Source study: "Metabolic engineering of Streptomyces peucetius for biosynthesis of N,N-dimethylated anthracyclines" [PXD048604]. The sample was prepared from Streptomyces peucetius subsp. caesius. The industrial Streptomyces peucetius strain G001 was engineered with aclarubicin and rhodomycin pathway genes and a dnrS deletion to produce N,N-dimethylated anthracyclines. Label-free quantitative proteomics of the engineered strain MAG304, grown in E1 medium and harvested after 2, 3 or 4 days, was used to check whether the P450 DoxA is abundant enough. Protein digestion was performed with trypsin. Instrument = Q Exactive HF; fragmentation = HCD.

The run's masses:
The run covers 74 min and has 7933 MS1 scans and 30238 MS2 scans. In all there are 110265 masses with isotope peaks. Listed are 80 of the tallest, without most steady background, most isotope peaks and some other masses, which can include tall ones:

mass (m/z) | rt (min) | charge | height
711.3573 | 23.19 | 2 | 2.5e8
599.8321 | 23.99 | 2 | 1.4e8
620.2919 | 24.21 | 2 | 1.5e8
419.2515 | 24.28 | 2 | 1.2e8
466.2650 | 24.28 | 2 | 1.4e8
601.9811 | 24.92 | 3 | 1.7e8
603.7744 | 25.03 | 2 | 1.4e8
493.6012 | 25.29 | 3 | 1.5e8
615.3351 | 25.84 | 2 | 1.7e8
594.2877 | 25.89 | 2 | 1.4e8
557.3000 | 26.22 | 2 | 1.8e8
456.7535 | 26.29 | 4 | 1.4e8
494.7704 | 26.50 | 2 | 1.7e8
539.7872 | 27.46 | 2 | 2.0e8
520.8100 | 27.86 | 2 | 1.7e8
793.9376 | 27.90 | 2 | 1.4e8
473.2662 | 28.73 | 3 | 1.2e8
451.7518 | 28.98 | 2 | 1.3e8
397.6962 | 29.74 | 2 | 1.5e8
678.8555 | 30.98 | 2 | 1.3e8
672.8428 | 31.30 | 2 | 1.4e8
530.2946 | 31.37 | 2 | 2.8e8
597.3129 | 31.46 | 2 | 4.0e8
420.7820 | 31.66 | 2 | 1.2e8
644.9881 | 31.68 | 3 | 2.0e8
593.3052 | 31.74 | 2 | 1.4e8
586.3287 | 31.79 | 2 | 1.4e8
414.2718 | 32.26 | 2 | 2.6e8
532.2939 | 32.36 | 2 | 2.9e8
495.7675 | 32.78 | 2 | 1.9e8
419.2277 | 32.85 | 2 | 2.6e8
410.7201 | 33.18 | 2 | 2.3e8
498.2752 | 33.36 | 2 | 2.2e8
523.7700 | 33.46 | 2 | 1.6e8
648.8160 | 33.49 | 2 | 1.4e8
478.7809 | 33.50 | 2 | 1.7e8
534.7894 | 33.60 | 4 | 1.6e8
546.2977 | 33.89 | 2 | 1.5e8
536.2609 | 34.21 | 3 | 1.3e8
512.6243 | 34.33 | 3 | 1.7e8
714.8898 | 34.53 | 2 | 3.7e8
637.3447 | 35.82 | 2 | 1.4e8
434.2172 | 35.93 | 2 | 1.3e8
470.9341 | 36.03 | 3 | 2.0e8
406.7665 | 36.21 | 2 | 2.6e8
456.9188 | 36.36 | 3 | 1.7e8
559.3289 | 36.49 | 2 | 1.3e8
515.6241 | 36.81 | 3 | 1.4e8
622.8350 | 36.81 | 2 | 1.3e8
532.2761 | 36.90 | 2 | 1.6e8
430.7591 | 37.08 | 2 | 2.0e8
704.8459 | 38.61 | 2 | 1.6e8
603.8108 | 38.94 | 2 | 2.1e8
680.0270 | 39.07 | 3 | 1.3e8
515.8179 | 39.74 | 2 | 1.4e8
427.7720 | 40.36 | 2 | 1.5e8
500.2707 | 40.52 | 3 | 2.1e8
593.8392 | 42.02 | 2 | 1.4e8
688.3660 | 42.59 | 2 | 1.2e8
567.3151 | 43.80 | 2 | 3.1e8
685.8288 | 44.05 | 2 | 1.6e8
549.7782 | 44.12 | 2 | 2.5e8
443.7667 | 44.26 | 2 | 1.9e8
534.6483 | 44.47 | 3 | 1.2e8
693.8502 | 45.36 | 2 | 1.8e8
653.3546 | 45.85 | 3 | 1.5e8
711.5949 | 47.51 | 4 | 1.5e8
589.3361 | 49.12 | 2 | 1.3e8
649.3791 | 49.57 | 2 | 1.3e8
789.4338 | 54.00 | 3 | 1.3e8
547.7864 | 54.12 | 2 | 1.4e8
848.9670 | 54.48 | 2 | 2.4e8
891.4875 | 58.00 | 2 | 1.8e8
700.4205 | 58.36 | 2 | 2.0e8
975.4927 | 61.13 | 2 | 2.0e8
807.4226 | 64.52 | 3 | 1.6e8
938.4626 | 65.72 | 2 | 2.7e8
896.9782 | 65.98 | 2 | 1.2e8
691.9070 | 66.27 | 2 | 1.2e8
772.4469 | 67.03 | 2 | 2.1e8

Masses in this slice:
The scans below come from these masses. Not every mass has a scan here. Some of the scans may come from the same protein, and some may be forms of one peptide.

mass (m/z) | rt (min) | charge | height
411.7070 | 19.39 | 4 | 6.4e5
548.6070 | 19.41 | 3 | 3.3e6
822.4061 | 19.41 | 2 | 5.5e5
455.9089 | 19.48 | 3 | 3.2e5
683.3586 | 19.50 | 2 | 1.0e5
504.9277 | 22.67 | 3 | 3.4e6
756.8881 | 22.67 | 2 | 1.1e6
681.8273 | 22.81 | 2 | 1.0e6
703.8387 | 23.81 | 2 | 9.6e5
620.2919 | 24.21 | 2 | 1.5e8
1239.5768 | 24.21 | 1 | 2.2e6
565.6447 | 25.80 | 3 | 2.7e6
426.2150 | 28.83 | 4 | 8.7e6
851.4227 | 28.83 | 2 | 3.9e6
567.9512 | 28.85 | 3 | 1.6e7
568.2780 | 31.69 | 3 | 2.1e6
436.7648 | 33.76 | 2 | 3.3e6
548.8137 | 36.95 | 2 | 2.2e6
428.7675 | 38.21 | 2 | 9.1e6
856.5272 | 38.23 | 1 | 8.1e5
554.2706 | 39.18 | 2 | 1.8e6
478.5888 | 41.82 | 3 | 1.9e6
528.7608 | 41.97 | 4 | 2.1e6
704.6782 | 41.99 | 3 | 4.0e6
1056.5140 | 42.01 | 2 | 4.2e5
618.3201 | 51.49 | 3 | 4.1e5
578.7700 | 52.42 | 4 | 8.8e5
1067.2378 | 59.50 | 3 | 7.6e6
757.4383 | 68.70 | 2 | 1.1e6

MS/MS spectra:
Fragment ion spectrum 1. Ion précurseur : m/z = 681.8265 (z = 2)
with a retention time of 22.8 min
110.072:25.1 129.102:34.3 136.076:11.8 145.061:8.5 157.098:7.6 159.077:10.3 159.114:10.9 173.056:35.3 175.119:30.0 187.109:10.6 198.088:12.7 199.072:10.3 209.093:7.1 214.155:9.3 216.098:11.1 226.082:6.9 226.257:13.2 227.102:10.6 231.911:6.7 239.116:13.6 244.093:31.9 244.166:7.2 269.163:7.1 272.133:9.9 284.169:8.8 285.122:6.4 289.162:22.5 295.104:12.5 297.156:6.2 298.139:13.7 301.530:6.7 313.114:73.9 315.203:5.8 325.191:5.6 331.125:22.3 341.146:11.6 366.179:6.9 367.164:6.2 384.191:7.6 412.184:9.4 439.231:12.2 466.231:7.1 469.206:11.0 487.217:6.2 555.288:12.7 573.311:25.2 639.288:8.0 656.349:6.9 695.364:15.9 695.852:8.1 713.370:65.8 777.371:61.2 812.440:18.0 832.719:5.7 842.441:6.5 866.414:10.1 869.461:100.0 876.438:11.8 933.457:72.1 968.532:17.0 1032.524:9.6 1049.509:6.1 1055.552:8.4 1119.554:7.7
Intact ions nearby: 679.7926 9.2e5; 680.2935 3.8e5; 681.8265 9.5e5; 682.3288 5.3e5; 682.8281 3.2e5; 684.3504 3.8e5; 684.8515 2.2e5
Fragment annotation:
- 175.119: y1+ +R
- 289.162: y2+ +N
- 573.311: y5+ +GQV
- 777.371: y7+ +GM[Oxidation]
- 876.438: y8+ +V
- 933.457: y9+ +G
- 1032.524: y10+ +V
- 1119.554: y11+ +S
- 173.056: b2+ +DG
- 244.093: b3+ +A
- 331.125: b4+ +S
- 487.217: b6+ +VG
- 272.133: y2-NH3+
- 656.349: y6-CH4SO+
- 713.370: y7-CH4SO+
- 812.440: y8-CH4SO+
- 869.461: y9-CH4SO+
- 968.532: y10-CH4SO+
- 226.082: b3-H2O+
- 313.114: b4-H2O+
- 412.184: b5-H2O+
- 469.206: b6-H2O+
- 145.061: a2+
- 216.098: a3+
- 129.102: internal VG-CO
- 157.098: internal VG
- 159.077: internal AS
- 159.114: internal SV-CO
- 187.109: internal SV
Putative peptide: DGASVGVGM[Oxidation]GQVNR
Confidence: 99%

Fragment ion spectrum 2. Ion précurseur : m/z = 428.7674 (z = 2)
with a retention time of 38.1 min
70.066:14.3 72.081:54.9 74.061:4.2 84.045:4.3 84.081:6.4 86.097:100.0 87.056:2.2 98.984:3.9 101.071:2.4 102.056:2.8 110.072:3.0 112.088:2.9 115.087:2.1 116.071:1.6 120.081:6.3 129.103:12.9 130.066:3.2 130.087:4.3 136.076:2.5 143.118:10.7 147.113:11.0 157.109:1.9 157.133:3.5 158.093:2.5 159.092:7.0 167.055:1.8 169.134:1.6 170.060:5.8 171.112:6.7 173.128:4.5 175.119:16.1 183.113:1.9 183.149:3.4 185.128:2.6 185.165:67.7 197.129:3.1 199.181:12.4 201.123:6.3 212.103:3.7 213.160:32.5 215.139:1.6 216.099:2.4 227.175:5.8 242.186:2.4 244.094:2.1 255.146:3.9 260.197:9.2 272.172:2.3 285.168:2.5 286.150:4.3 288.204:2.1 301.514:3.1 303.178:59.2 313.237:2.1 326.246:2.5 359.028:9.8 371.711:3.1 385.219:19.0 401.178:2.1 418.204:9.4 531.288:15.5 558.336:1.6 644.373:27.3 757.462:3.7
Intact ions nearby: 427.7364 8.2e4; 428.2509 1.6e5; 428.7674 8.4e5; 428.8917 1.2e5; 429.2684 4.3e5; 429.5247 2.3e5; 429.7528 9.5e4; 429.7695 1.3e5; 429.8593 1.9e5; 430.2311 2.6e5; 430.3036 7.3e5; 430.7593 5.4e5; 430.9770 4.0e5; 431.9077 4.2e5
Fragment annotation:
- 175.119: y1+ +R
- 303.178: y2+ +Q
- 418.204: y3+ +D
- 531.288: y4+ +L
- 644.373: y5+ +L
- 757.462: y6+ +L
- 213.160: b2+ +VL
- 326.246: b3+ +L
- 157.109: y1-H2O+
- 158.093: y1-NH3+
- 285.168: y2-H2O+
- 286.150: y2-NH3+
- 401.178: y3-NH3+
- 185.165: a2+
- 199.181: internal LL-CO
- 216.099: internal DQ-CO
- 227.175: internal LL
- 244.094: internal DQ
- 72.081: immonium V
- 84.045: immonium Q-NH3
- 86.097: immonium L/I
- 101.071: immonium Q
- 112.088: immonium R-NH3
Putative peptide: VLLLDQR
Confidence: 99%

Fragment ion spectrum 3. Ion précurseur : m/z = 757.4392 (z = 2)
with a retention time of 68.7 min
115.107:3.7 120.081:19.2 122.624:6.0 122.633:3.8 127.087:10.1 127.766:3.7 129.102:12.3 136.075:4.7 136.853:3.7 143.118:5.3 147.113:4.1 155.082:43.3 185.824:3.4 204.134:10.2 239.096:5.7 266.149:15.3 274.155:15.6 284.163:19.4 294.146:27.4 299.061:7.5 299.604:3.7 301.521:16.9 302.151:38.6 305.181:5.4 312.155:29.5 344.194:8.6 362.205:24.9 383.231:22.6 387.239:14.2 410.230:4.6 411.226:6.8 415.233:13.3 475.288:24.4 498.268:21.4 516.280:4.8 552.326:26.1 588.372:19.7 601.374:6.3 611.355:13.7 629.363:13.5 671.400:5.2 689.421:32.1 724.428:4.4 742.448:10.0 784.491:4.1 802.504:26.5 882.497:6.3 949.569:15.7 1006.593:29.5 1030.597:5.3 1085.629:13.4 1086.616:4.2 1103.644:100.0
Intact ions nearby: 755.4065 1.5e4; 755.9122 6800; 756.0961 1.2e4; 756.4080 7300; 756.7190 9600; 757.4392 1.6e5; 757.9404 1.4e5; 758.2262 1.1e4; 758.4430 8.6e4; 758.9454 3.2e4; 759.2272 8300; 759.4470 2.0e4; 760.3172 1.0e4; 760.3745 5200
Fragment annotation:
- 147.113: y1+ +K
- 204.134: y2+ +G
- 305.181: y3+ +T
- 362.205: y4+ +G
- 475.288: y5+ +I
- 588.372: y6+ +L
- 689.421: y7+ +T
- 802.504: y8+ +L
- 949.569: y9+ +F
- 1006.593: y10+ +G
- 1103.644: y11+ +P
- 552.326: y11++
- 312.155: b3+ +[Gln->pyro-Glu]-QSI
- 411.226: b4+ +V
- 129.102: y1-H2O+
- 344.194: y4-H2O+
- 671.400: y7-H2O+
- 784.491: y8-H2O+
- 1085.629: y11-H2O+
- 1086.616: y11-NH3+
- 294.146: b3-H2O+
- 284.163: a3+
- 383.231: a4+
- 127.087: internal PG-CO
- 155.082: internal PG
- 302.151: internal PGF
- 415.233: internal PGFL
- 516.280: internal PGFLT
- 629.363: internal PGFLTL
- 120.081: immonium F
Putative peptide: [Gln->pyro-Glu]-QSIVPGFLTLIGTGK
Confidence: 99%

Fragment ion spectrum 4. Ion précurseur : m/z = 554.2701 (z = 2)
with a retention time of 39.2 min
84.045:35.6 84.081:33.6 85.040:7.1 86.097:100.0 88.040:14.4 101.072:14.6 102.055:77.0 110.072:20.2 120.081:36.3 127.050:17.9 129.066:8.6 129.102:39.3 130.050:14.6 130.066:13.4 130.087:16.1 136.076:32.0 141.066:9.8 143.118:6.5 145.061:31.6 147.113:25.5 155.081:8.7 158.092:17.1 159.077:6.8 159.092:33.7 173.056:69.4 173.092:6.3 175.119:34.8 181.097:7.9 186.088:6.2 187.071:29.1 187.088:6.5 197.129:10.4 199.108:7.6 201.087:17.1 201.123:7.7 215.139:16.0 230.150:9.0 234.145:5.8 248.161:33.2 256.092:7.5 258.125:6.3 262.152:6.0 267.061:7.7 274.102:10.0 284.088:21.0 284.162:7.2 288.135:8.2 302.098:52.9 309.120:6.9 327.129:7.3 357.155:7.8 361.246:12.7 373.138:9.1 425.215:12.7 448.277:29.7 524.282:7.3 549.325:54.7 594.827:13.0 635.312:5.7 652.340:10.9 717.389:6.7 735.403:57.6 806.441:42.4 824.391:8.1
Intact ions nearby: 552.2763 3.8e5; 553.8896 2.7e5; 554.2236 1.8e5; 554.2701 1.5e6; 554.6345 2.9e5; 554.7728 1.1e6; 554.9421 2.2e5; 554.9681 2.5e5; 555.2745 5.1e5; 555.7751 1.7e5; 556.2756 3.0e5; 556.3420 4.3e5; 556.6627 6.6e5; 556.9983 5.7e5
Fragment annotation:
- 147.113: y1+ +K
- 248.161: y2+ +T
- 361.246: y3+ +L
- 448.277: y4+ +S
- 549.325: y5+ +T
- 735.403: y6+ +W
- 806.441: y7+ +A
- 173.056: b2+ +DG
- 302.098: b3+ +E
- 373.138: b4+ +A
- 129.102: y1-H2O+
- 130.087: y1-NH3+
- 230.150: y2-H2O+
- 717.389: y6-H2O+
- 284.088: b3-H2O+
- 88.040: a1+
- 145.061: a2+
- 274.102: a3+
- 159.077: internal GE-CO
- 173.092: internal EA-CO
- 187.071: internal GE
- 197.129: internal LT-H2O
- 201.087: internal EA
- 201.123: internal SL
- 215.139: internal LT
- 258.125: internal AW
- 288.135: internal WT
- 84.045: immonium E-H2O
- 84.081: immonium K-NH3
- 86.097: immonium L/I
- 102.055: immonium E
- 159.092: immonium W
Putative peptide: DGEAWTSLTK
Confidence: 99%

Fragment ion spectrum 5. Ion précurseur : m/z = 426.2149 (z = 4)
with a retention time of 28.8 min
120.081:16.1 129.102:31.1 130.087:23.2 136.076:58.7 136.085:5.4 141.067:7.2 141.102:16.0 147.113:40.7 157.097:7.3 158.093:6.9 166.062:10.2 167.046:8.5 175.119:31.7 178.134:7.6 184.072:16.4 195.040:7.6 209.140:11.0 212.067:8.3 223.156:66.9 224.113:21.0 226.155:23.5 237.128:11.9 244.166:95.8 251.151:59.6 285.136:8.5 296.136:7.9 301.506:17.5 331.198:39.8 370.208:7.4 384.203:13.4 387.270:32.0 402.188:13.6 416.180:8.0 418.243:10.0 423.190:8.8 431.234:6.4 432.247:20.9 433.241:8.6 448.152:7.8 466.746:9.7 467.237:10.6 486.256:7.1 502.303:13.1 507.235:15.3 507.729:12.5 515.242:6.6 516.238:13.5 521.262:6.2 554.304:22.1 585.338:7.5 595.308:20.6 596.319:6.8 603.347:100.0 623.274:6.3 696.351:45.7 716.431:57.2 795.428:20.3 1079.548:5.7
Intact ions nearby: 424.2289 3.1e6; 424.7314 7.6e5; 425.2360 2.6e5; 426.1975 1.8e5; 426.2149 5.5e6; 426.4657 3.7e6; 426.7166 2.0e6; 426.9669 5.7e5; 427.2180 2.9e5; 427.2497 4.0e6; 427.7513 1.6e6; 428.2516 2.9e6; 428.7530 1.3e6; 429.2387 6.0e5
Fragment annotation:
- 147.113: y1+ +K
- 244.166: y2+ +P
- 331.198: y3+ +S
- 432.247: y4+ +T
- 595.308: y5+ +Y
- 696.351: y6+ +T
- 795.428: y7+ +V
- 466.746: y8++ +H
- 1079.548: y9+ +F
- 129.102: y1-H2O+
- 130.087: y1-NH3+
- 226.155: y2-H2O+
- 157.097: y3-H2O++
- 212.067: b2-NH3+
- 296.136: internal SAH
- 384.203: internal HVF
- 521.262: internal HVFH
- 120.081: immonium F
- 136.076: immonium Y
Putative peptide: NNSAHVFHVTYTSPK
Confidence: 99%

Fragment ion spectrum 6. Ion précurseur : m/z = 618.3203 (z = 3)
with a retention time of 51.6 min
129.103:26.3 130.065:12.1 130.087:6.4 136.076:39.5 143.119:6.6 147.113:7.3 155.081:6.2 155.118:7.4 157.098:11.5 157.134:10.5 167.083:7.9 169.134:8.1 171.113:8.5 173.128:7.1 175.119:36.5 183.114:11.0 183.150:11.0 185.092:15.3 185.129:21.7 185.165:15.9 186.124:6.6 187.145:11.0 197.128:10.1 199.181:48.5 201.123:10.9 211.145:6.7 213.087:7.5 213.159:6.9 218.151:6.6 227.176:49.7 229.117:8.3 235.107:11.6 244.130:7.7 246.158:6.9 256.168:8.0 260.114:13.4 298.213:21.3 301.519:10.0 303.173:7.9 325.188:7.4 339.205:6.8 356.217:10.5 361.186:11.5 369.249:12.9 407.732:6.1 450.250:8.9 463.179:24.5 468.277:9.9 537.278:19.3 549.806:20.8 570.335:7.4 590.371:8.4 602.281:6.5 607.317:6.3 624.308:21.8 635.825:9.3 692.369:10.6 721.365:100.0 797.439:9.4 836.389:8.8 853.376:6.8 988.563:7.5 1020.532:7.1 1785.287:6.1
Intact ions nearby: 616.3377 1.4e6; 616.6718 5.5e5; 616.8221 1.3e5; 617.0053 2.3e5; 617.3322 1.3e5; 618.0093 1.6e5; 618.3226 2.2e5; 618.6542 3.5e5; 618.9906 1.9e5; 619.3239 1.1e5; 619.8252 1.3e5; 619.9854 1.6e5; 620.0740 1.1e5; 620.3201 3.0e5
Fragment annotation:
- 175.119: y1+ +R
- 303.173: y3+ +AG
- 450.250: y4+ +F
- 537.278: y5+ +S
- 624.308: y6+ +S
- 721.365: y7+ +P
- 361.186: y7++
- 836.389: y8+ +D
- 227.176: b2+ +IL
- 298.213: b3+ +A
- 199.181: a2+
- 157.098: internal PS-CO
- 157.134: internal LA-CO
- 167.083: internal PS-H2O
- 185.092: internal PS
- 185.129: internal LA
- 213.087: internal DP
- 235.107: internal SF
- 256.168: internal ALA
- 369.249: internal LALA
- 463.179: internal PSYD
- 136.076: immonium Y
Putative peptide: ILALASTPSYDPSSFAGR
Confidence: 98%

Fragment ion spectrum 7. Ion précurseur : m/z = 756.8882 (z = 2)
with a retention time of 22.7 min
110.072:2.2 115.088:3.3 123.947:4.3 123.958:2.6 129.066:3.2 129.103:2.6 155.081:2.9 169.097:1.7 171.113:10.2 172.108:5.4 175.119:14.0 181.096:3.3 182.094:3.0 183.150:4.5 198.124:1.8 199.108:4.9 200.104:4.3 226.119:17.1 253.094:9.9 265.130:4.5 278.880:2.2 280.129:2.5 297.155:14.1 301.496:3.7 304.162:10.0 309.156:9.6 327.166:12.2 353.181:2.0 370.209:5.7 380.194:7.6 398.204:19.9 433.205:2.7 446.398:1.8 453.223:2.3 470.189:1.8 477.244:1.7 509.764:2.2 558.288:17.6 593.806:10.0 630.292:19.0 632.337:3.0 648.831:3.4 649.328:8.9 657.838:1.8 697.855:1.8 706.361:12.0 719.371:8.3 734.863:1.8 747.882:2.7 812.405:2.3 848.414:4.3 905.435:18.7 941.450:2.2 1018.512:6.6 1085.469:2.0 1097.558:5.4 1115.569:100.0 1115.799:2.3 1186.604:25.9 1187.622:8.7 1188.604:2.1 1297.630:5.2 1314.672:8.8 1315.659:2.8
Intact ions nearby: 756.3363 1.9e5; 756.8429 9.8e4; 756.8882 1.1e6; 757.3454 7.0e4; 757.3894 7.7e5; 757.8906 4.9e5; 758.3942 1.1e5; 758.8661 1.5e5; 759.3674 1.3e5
Fragment annotation:
- 175.119: y1+ +R
- 304.162: y2+ +E
- 433.205: y3+ +E
- 632.337: y5+ +AK
- 719.371: y6+ +S
- 848.414: y7+ +E
- 905.435: y8+ +G
- 453.223: y8++
- 1018.512: y9+ +L
- 509.764: y9++
- 1115.569: y10+ +P
- 558.288: y10++
- 1186.604: y11+ +A
- 593.806: y11++
- 1314.672: y12+ +Q
- 657.838: y12++
- 706.361: y13++ +P
- 199.108: b2+ +TP
- 327.166: b3+ +Q
- 398.204: b4+ +A
- 1097.558: y10-H2O+
- 1297.630: y12-NH3+
- 648.831: y12-H2O++
- 649.328: y12-NH3++
- 697.855: y13-NH3++
- 181.096: b2-H2O+
- 309.156: b3-H2O+
- 380.194: b4-H2O+
- 477.244: b5-H2O+
- 171.113: a2+
- 370.209: a4+
- 747.882: prec-H2O++
- 169.097: internal AP
- 172.108: internal QA-CO
- 198.124: internal PQ-CO
- 200.104: internal QA
- 226.119: internal PQ
- 297.155: internal PQA
Putative peptide: TPQAPLGESAKEER
Confidence: 99%

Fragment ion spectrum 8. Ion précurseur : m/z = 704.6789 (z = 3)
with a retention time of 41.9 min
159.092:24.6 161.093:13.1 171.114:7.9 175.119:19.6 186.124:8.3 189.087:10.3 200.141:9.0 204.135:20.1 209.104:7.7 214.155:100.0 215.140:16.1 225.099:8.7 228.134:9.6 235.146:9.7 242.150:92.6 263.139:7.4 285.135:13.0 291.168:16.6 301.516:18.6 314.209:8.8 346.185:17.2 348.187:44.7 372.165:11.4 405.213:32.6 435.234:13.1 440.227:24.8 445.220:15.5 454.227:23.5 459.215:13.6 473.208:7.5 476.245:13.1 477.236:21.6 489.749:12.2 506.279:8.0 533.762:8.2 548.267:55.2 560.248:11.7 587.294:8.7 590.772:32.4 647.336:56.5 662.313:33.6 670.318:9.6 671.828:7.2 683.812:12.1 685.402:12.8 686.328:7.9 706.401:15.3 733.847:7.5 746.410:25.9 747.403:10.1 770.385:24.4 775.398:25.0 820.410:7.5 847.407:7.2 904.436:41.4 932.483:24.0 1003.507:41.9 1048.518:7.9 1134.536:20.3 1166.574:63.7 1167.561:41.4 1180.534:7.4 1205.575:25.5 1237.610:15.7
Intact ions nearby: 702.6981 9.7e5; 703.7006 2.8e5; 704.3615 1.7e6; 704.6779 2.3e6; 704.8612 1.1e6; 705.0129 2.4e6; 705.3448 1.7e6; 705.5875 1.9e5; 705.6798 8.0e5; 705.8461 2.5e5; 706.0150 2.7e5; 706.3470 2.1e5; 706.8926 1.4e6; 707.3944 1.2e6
Fragment annotation:
- 204.135: y2+ +GK
- 291.168: y3+ +S
- 348.187: y4+ +G
- 477.236: y5+ +E
- 548.267: y6+ +A
- 647.336: y7+ +V
- 746.410: y8+ +V
- 932.483: y9+ +W
- 1134.536: y11+ +SD
- 1205.575: y12+ +A
- 671.828: y13++ +H
- 820.410: y16++ +SPL
- 189.087: b2+ +TS
- 473.208: b4+ +FH
- 560.248: b5+ +S
- 770.385: b7+ +PL
- 454.227: b8++ +H
- 489.749: b9++ +A
- 1180.534: b11+ +SD
- 590.772: b11++
- 683.812: b12++ +W
- 186.124: y2-H2O+
- 459.215: y5-H2O+
- 445.220: b8-H2O++
- 161.093: a2+
- 372.165: internal SFH
- 435.234: internal HSPL
- 159.092: immonium W
Putative peptide: TSFHSPLHASDWVVAEGSGK
Confidence: 99%

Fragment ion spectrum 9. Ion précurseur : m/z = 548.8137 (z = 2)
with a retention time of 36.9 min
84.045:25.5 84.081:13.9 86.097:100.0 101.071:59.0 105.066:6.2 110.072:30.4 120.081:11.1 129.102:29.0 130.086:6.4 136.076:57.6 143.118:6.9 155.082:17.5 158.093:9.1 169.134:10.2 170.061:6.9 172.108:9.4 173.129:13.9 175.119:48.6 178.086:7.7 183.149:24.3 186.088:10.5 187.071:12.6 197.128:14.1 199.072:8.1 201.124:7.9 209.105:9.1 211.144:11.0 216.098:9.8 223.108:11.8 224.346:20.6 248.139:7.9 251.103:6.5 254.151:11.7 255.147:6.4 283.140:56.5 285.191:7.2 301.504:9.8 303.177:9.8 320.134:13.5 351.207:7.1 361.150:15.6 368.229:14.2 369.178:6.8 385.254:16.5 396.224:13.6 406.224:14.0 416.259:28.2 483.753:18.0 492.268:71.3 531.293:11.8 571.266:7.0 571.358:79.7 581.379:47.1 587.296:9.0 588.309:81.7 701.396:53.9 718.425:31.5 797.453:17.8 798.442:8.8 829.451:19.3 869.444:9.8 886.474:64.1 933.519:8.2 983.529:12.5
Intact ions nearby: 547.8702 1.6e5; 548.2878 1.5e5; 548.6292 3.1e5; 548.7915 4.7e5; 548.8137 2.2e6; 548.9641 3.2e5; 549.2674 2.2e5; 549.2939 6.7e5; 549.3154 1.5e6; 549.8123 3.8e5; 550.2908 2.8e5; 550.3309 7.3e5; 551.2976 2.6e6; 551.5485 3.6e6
Fragment annotation:
- 175.119: y1+ +R
- 303.177: y2+ +Q
- 416.259: y3+ +L
- 531.293: y4+ +D
- 588.309: y5+ +G
- 701.396: y6+ +L
- 829.451: y7+ +Q
- 886.474: y8+ +G
- 983.529: y9+ +P
- 492.268: y9++
- 211.144: b2+ +LP
- 396.224: b4+ +GQ
- 158.093: y1-NH3+
- 406.224: y7-H2O++
- 869.444: y8-NH3+
- 483.753: y9-NH3++
- 183.149: a2+
- 368.229: a4+
- 155.082: internal PG
- 186.088: internal GQ
- 283.140: internal PGQ
- 84.045: immonium Q-NH3
- 86.097: immonium L/I
- 101.071: immonium Q
Putative peptide: LPGQLGDLQR
Confidence: 90%

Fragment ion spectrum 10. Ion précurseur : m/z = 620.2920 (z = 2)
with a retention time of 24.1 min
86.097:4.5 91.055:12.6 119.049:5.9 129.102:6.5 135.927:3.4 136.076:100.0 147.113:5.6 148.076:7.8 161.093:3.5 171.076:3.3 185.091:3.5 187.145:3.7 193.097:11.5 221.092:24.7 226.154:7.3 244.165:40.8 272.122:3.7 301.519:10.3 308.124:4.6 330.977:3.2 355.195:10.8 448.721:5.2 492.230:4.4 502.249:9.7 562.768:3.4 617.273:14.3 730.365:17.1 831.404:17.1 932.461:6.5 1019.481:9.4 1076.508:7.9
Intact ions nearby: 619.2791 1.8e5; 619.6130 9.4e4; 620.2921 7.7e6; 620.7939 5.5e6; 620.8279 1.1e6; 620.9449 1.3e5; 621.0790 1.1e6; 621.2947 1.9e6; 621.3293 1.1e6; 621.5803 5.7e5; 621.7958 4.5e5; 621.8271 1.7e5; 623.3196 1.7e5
Fragment annotation:
- 147.113: y1+ +K
- 244.165: y2+ +P
- 502.249: y4+ +EE
- 617.273: y5+ +D
- 730.365: y6+ +I
- 831.404: y7+ +T
- 932.461: y8+ +T
- 1019.481: y9+ +S
- 1076.508: y10+ +G
- 221.092: b2+ +YG
- 308.124: b3+ +S
- 129.102: y1-H2O+
- 226.154: y2-H2O+
- 355.195: y3-H2O+
- 193.097: a2+
- 86.097: immonium L/I
- 136.076: immonium Y
Putative peptide: YGSTTIDEEPK
Confidence: 99%

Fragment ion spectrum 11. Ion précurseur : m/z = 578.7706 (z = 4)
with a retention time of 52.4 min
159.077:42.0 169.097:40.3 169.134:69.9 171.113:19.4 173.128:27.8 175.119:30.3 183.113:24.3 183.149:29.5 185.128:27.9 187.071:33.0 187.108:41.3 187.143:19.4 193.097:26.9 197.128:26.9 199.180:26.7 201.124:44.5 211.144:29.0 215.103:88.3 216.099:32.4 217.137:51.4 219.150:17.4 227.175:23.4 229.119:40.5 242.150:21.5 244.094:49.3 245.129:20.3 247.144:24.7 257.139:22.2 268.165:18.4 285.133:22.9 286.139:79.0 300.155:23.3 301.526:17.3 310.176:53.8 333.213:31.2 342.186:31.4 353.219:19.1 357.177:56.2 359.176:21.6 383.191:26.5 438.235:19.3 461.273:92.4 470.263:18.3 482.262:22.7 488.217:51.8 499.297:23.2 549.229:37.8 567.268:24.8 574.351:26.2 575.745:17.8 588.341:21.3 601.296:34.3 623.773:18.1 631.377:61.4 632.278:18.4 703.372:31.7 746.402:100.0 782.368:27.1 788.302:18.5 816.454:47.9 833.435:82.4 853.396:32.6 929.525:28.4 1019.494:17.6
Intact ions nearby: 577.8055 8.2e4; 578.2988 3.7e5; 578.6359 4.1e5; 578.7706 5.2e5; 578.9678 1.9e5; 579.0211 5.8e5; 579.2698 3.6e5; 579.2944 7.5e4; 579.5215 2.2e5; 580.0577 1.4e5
Fragment annotation: no assignments
Putative peptide: none found

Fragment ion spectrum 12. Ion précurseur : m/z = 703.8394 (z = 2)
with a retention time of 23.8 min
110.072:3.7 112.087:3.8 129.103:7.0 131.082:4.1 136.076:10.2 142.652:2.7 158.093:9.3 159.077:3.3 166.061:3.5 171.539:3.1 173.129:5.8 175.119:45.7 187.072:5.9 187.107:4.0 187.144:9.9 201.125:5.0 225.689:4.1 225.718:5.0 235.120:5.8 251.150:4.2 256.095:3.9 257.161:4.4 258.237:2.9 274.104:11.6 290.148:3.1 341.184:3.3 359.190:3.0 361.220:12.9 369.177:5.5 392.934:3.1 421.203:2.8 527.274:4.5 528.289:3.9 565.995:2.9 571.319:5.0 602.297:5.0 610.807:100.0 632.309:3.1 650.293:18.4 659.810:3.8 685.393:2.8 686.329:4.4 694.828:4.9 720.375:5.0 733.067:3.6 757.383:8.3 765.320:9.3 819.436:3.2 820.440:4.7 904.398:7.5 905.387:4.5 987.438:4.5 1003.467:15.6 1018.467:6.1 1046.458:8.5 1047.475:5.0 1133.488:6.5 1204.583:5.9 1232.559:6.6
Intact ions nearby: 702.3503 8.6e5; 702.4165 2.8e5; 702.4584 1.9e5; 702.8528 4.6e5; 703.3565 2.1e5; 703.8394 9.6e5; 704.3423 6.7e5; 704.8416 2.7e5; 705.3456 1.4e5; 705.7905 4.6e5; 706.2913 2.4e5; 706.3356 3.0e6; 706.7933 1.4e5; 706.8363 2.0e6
Fragment annotation:
- 175.119: y1+ +R
- 361.220: y3+ +SV
- 650.293: y5+ +C[Carbamidomethyl]E
- 765.320: y6+ +D
- 610.807: y10++
- 187.072: b2+ +AD
- 274.104: b3+ +S
- 757.383: b7+
- 1046.458: b9+ +C[Carbamidomethyl]E
- 1133.488: b10+ +S
- 1232.559: b11+ +V
- 158.093: y1-NH3+
- 257.161: y2-NH3+
- 904.398: y7-NH3+
- 1003.467: y8-NH3+
- 602.297: y10-NH3++
- 659.810: y11-NH3++
- 256.095: b3-H2O+
- 369.177: b4-H2O+
- 159.077: a2+
- 1018.467: a9+
- 694.828: prec-H2O++
- 173.129: internal SI-CO
- 187.107: internal SV
- 201.125: internal SI
- 112.087: immonium R-NH3
Putative peptide: ADSIVRDC[Carbamidomethyl]ESVR
Confidence: 99%

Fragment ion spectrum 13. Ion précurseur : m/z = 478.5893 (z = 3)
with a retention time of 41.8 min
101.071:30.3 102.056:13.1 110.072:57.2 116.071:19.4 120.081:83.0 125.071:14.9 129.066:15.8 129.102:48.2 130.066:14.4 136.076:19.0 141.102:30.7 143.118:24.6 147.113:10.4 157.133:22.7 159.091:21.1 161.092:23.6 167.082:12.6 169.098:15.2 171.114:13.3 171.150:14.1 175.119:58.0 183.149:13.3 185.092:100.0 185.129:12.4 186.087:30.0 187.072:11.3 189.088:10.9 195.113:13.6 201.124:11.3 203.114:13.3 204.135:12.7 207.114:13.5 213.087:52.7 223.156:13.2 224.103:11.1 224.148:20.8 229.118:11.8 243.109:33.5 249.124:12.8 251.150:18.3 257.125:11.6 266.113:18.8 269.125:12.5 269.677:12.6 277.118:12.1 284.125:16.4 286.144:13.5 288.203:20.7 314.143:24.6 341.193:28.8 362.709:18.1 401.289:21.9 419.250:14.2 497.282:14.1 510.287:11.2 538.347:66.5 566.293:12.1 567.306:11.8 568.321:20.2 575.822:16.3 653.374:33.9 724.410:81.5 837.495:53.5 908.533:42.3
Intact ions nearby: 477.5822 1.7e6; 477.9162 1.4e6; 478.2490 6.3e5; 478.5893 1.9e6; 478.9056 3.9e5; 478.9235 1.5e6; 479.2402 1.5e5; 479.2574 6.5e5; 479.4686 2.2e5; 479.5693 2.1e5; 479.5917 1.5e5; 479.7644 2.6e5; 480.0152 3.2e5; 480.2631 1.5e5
Fragment annotation:
- 175.119: y1+ +R
- 288.203: y2+ +L
- 401.289: y3+ +L
- 538.347: y4+ +H
- 269.677: y4++
- 653.374: y5+ +D
- 724.410: y6+ +A
- 362.709: y6++
- 837.495: y7+ +L
- 419.250: y7++
- 908.533: y8+ +A
- 575.822: y11++ +GGQ
- 213.087: b2+ +DP
- 284.125: b3+ +A
- 510.287: y9-NH3++
- 567.306: y11-NH3++
- 266.113: b3-H2O+
- 185.092: a2+
- 129.066: internal AG
- 141.102: internal PA-CO
- 157.133: internal AL-CO
- 169.098: internal PA
- 185.129: internal AL
- 186.087: internal GQ
- 187.072: internal AD
- 223.156: internal HL-CO
- 243.109: internal GGQ
- 251.150: internal HL
- 257.125: internal GQA
- 101.071: immonium Q
- 110.072: immonium H
Putative peptide: DPAGGQALADHLLR
Confidence: 99%

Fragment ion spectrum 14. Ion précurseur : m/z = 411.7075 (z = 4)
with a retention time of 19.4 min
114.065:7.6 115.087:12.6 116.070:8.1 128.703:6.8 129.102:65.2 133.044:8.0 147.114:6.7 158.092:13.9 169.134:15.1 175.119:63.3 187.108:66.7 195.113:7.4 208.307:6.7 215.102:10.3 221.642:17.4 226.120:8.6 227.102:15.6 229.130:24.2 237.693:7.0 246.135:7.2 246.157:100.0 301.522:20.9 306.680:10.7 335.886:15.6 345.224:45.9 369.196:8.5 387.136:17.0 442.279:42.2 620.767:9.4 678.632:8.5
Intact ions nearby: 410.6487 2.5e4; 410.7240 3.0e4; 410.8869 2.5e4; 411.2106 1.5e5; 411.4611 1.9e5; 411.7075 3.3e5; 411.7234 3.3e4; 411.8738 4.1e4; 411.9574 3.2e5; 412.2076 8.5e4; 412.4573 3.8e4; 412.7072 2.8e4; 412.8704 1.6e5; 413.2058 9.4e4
Fragment annotation:
- 175.119: y1+ +R
- 246.157: y2+ +A
- 345.224: y3+ +V
- 442.279: y4+ +P
- 221.642: y4++
- 215.102: b2+ +DV
- 158.092: y1-NH3+
- 229.130: y2-NH3+
- 187.108: a2+
- 227.102: internal PE
- 387.136: internal PEC[Carbamidomethyl]
- 133.044: immonium C(cam)
Putative peptide: DVKTDKPEC[Carbamidomethyl]EPVAR
Confidence: 90%

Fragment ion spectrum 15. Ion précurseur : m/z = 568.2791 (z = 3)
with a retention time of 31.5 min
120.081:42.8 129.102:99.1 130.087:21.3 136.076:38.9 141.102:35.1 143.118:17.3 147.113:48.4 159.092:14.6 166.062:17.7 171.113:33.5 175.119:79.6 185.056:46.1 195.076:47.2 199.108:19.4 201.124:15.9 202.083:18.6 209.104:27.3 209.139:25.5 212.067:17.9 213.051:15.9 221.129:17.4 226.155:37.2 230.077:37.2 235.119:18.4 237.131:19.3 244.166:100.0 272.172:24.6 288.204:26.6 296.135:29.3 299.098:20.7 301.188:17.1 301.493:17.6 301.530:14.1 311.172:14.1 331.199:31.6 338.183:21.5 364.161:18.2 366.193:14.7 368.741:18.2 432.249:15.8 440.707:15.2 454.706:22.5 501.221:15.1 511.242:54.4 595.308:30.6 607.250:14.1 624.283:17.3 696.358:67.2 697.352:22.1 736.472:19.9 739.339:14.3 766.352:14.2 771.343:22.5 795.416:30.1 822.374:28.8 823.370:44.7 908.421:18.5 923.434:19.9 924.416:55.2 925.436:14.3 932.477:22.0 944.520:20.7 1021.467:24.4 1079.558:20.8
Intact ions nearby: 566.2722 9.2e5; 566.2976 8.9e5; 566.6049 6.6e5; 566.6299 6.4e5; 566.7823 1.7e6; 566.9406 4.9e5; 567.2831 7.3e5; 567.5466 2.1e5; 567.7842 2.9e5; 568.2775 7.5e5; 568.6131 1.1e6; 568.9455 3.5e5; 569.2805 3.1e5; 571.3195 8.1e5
Relative to scan 5, the neutral mass is about 0.98 Da heavier. The peaks in common include scan 5's y1+, y2+, y3+, y4+, y5+, y6+, y7+ and y9+.
Fragment annotation:
- 147.113: y1+ +K
- 244.166: y2+ +P
- 331.199: y3+ +S
- 432.249: y4+ +T
- 595.308: y5+ +Y
- 696.358: y6+ +T
- 795.416: y7+ +V
- 932.477: y8+ +H
- 1079.558: y9+ +F
- 230.077: b2+ +N[Deamidated]N
- 624.283: b6+
- 771.343: b7+ +F
- 454.706: b8++ +H
- 129.102: y1-H2O+
- 130.087: y1-NH3+
- 226.155: y2-H2O+
- 212.067: b2-H2O+
- 213.051: b2-NH3+
- 299.098: b3-H2O+
- 607.250: b6-NH3+
- 202.083: a2+
- 296.135: internal SAH
- 338.183: internal HVT
- 120.081: immonium F
- 136.076: immonium Y
Putative peptide: N[Deamidated]NSAHVFHVTYTSPK
Confidence: 65%
Not ruled out: NN[Deamidated]SAHVFHVTYTSPK [35%]
Positional isomers that this scan does not fully resolve.

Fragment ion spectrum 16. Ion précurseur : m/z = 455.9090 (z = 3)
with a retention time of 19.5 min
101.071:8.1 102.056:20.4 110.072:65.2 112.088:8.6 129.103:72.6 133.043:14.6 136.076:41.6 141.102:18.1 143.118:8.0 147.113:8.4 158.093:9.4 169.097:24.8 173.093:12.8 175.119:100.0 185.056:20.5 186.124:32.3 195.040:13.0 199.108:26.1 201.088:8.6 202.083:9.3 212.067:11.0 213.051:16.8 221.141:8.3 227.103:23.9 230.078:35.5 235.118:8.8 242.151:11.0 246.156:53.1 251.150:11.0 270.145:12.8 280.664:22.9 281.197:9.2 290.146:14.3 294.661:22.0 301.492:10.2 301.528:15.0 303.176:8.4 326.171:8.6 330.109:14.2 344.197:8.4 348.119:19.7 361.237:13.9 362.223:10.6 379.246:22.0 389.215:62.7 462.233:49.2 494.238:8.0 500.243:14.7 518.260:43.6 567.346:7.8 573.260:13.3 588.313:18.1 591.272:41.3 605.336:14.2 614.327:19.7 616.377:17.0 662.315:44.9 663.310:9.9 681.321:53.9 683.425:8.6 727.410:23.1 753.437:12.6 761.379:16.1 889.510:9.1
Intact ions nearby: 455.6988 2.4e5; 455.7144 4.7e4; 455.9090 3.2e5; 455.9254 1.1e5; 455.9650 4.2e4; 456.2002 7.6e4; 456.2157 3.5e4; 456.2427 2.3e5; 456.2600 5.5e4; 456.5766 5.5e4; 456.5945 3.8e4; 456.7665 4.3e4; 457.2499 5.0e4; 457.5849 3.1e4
Fragment annotation:
- 175.119: y1+ +R
- 246.156: y2+ +A
- 462.233: y4+ +SE
- 591.272: y5+ +E
- 662.315: y6+ +A
- 761.379: y7+ +V
- 494.238: y9++ +PE
- 379.246: b3+ +KLH
- 605.336: b5+ +PE
- 303.176: b5++
- 158.093: y1-NH3+
- 573.260: y5-H2O+
- 361.237: b3-H2O+
- 362.223: b3-NH3+
- 588.313: b5-NH3+
- 294.661: b5-NH3++
- 344.197: b6-NH3++
- 326.171: internal PEV
- 102.056: immonium E
- 110.072: immonium H
- 112.088: immonium R-NH3
Putative peptide: KLHPEVAESEAR
Confidence: 99%

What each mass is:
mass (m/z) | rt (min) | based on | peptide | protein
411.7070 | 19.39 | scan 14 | DVKTDKPEC[Carbamidomethyl]EPVAR | -
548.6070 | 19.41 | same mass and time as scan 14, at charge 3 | DVKTDKPEC[Carbamidomethyl]EPVAR | -
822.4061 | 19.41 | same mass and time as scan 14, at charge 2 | DVKTDKPEC[Carbamidomethyl]EPVAR | -
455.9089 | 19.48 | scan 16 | KLHPEVAESEAR | -
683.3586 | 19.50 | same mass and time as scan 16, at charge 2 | KLHPEVAESEAR | -
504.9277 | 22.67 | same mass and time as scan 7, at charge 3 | TPQAPLGESAKEER | argR
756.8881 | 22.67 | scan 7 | TPQAPLGESAKEER | argR
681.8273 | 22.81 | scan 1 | DGASVGVGM[Oxidation]GQVNR | -
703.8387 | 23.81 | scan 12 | ADSIVRDC[Carbamidomethyl]ESVR | Alpha/beta hydrolase (A0ABY6IGB5)
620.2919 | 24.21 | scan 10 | YGSTTIDEEPK | -
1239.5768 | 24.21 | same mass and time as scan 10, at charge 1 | YGSTTIDEEPK | -
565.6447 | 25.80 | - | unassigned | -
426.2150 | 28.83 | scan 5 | NNSAHVFHVTYTSPK | -
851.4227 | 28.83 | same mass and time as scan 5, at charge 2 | NNSAHVFHVTYTSPK | -
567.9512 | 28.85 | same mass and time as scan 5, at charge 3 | NNSAHVFHVTYTSPK | -
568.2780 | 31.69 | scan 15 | N[Deamidated]NSAHVFHVTYTSPK (site uncertain) | -
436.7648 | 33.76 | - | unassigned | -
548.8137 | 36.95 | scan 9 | LPGQLGDLQR | AIM24 family protein (A0ABY6IF18)
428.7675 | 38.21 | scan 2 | VLLLDQR | Alpha/beta hydrolase (A0ABY6IGB5)
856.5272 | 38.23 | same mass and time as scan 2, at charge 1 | VLLLDQR | Alpha/beta hydrolase (A0ABY6IGB5)
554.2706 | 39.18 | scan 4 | DGEAWTSLTK | Penicillin-binding transpeptidase domain-containing protein (A0ABY6I9C5)
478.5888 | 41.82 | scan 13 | DPAGGQALADHLLR | argR
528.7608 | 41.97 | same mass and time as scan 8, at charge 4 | TSFHSPLHASDWVVAEGSGK | AIM24 family protein (A0ABY6IF18)
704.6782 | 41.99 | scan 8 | TSFHSPLHASDWVVAEGSGK | AIM24 family protein (A0ABY6IF18)
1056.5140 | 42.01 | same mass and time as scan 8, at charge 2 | TSFHSPLHASDWVVAEGSGK | AIM24 family protein (A0ABY6IF18)
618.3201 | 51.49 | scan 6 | ILALASTPSYDPSSFAGR | Penicillin-binding transpeptidase domain-containing protein (A0ABY6I9C5)
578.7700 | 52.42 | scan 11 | unassigned | -
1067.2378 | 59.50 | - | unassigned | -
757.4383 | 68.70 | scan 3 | [Gln->pyro-Glu]-QSIVPGFLTLIGTGK | AIM24 family protein (A0ABY6IF18)

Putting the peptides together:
- Scans 2 and 12: 2 peptides of Alpha/beta hydrolase (OGH68_34440, A0ABY6IGB5). These scans cover residues 80-86 and 117-128 of its 432 residues.
- Scans 3, 8 and 9: 3 peptides of AIM24 family protein (OGH68_25220, A0ABY6IF18). These scans cover residues 62-81, 119-133 and 247-256 of its 260 residues.
- Scans 4 and 6: 2 peptides of Penicillin-binding transpeptidase domain-containing protein (OGH68_18770, A0ABY6I9C5). These scans cover residues 168-185 and 189-198 of its 486 residues.
- Scans 7 and 13: 2 peptides of Arginine repressor (argR, A0ABY6I586). These scans cover residues 87-100 and 159-172 of its 178 residues.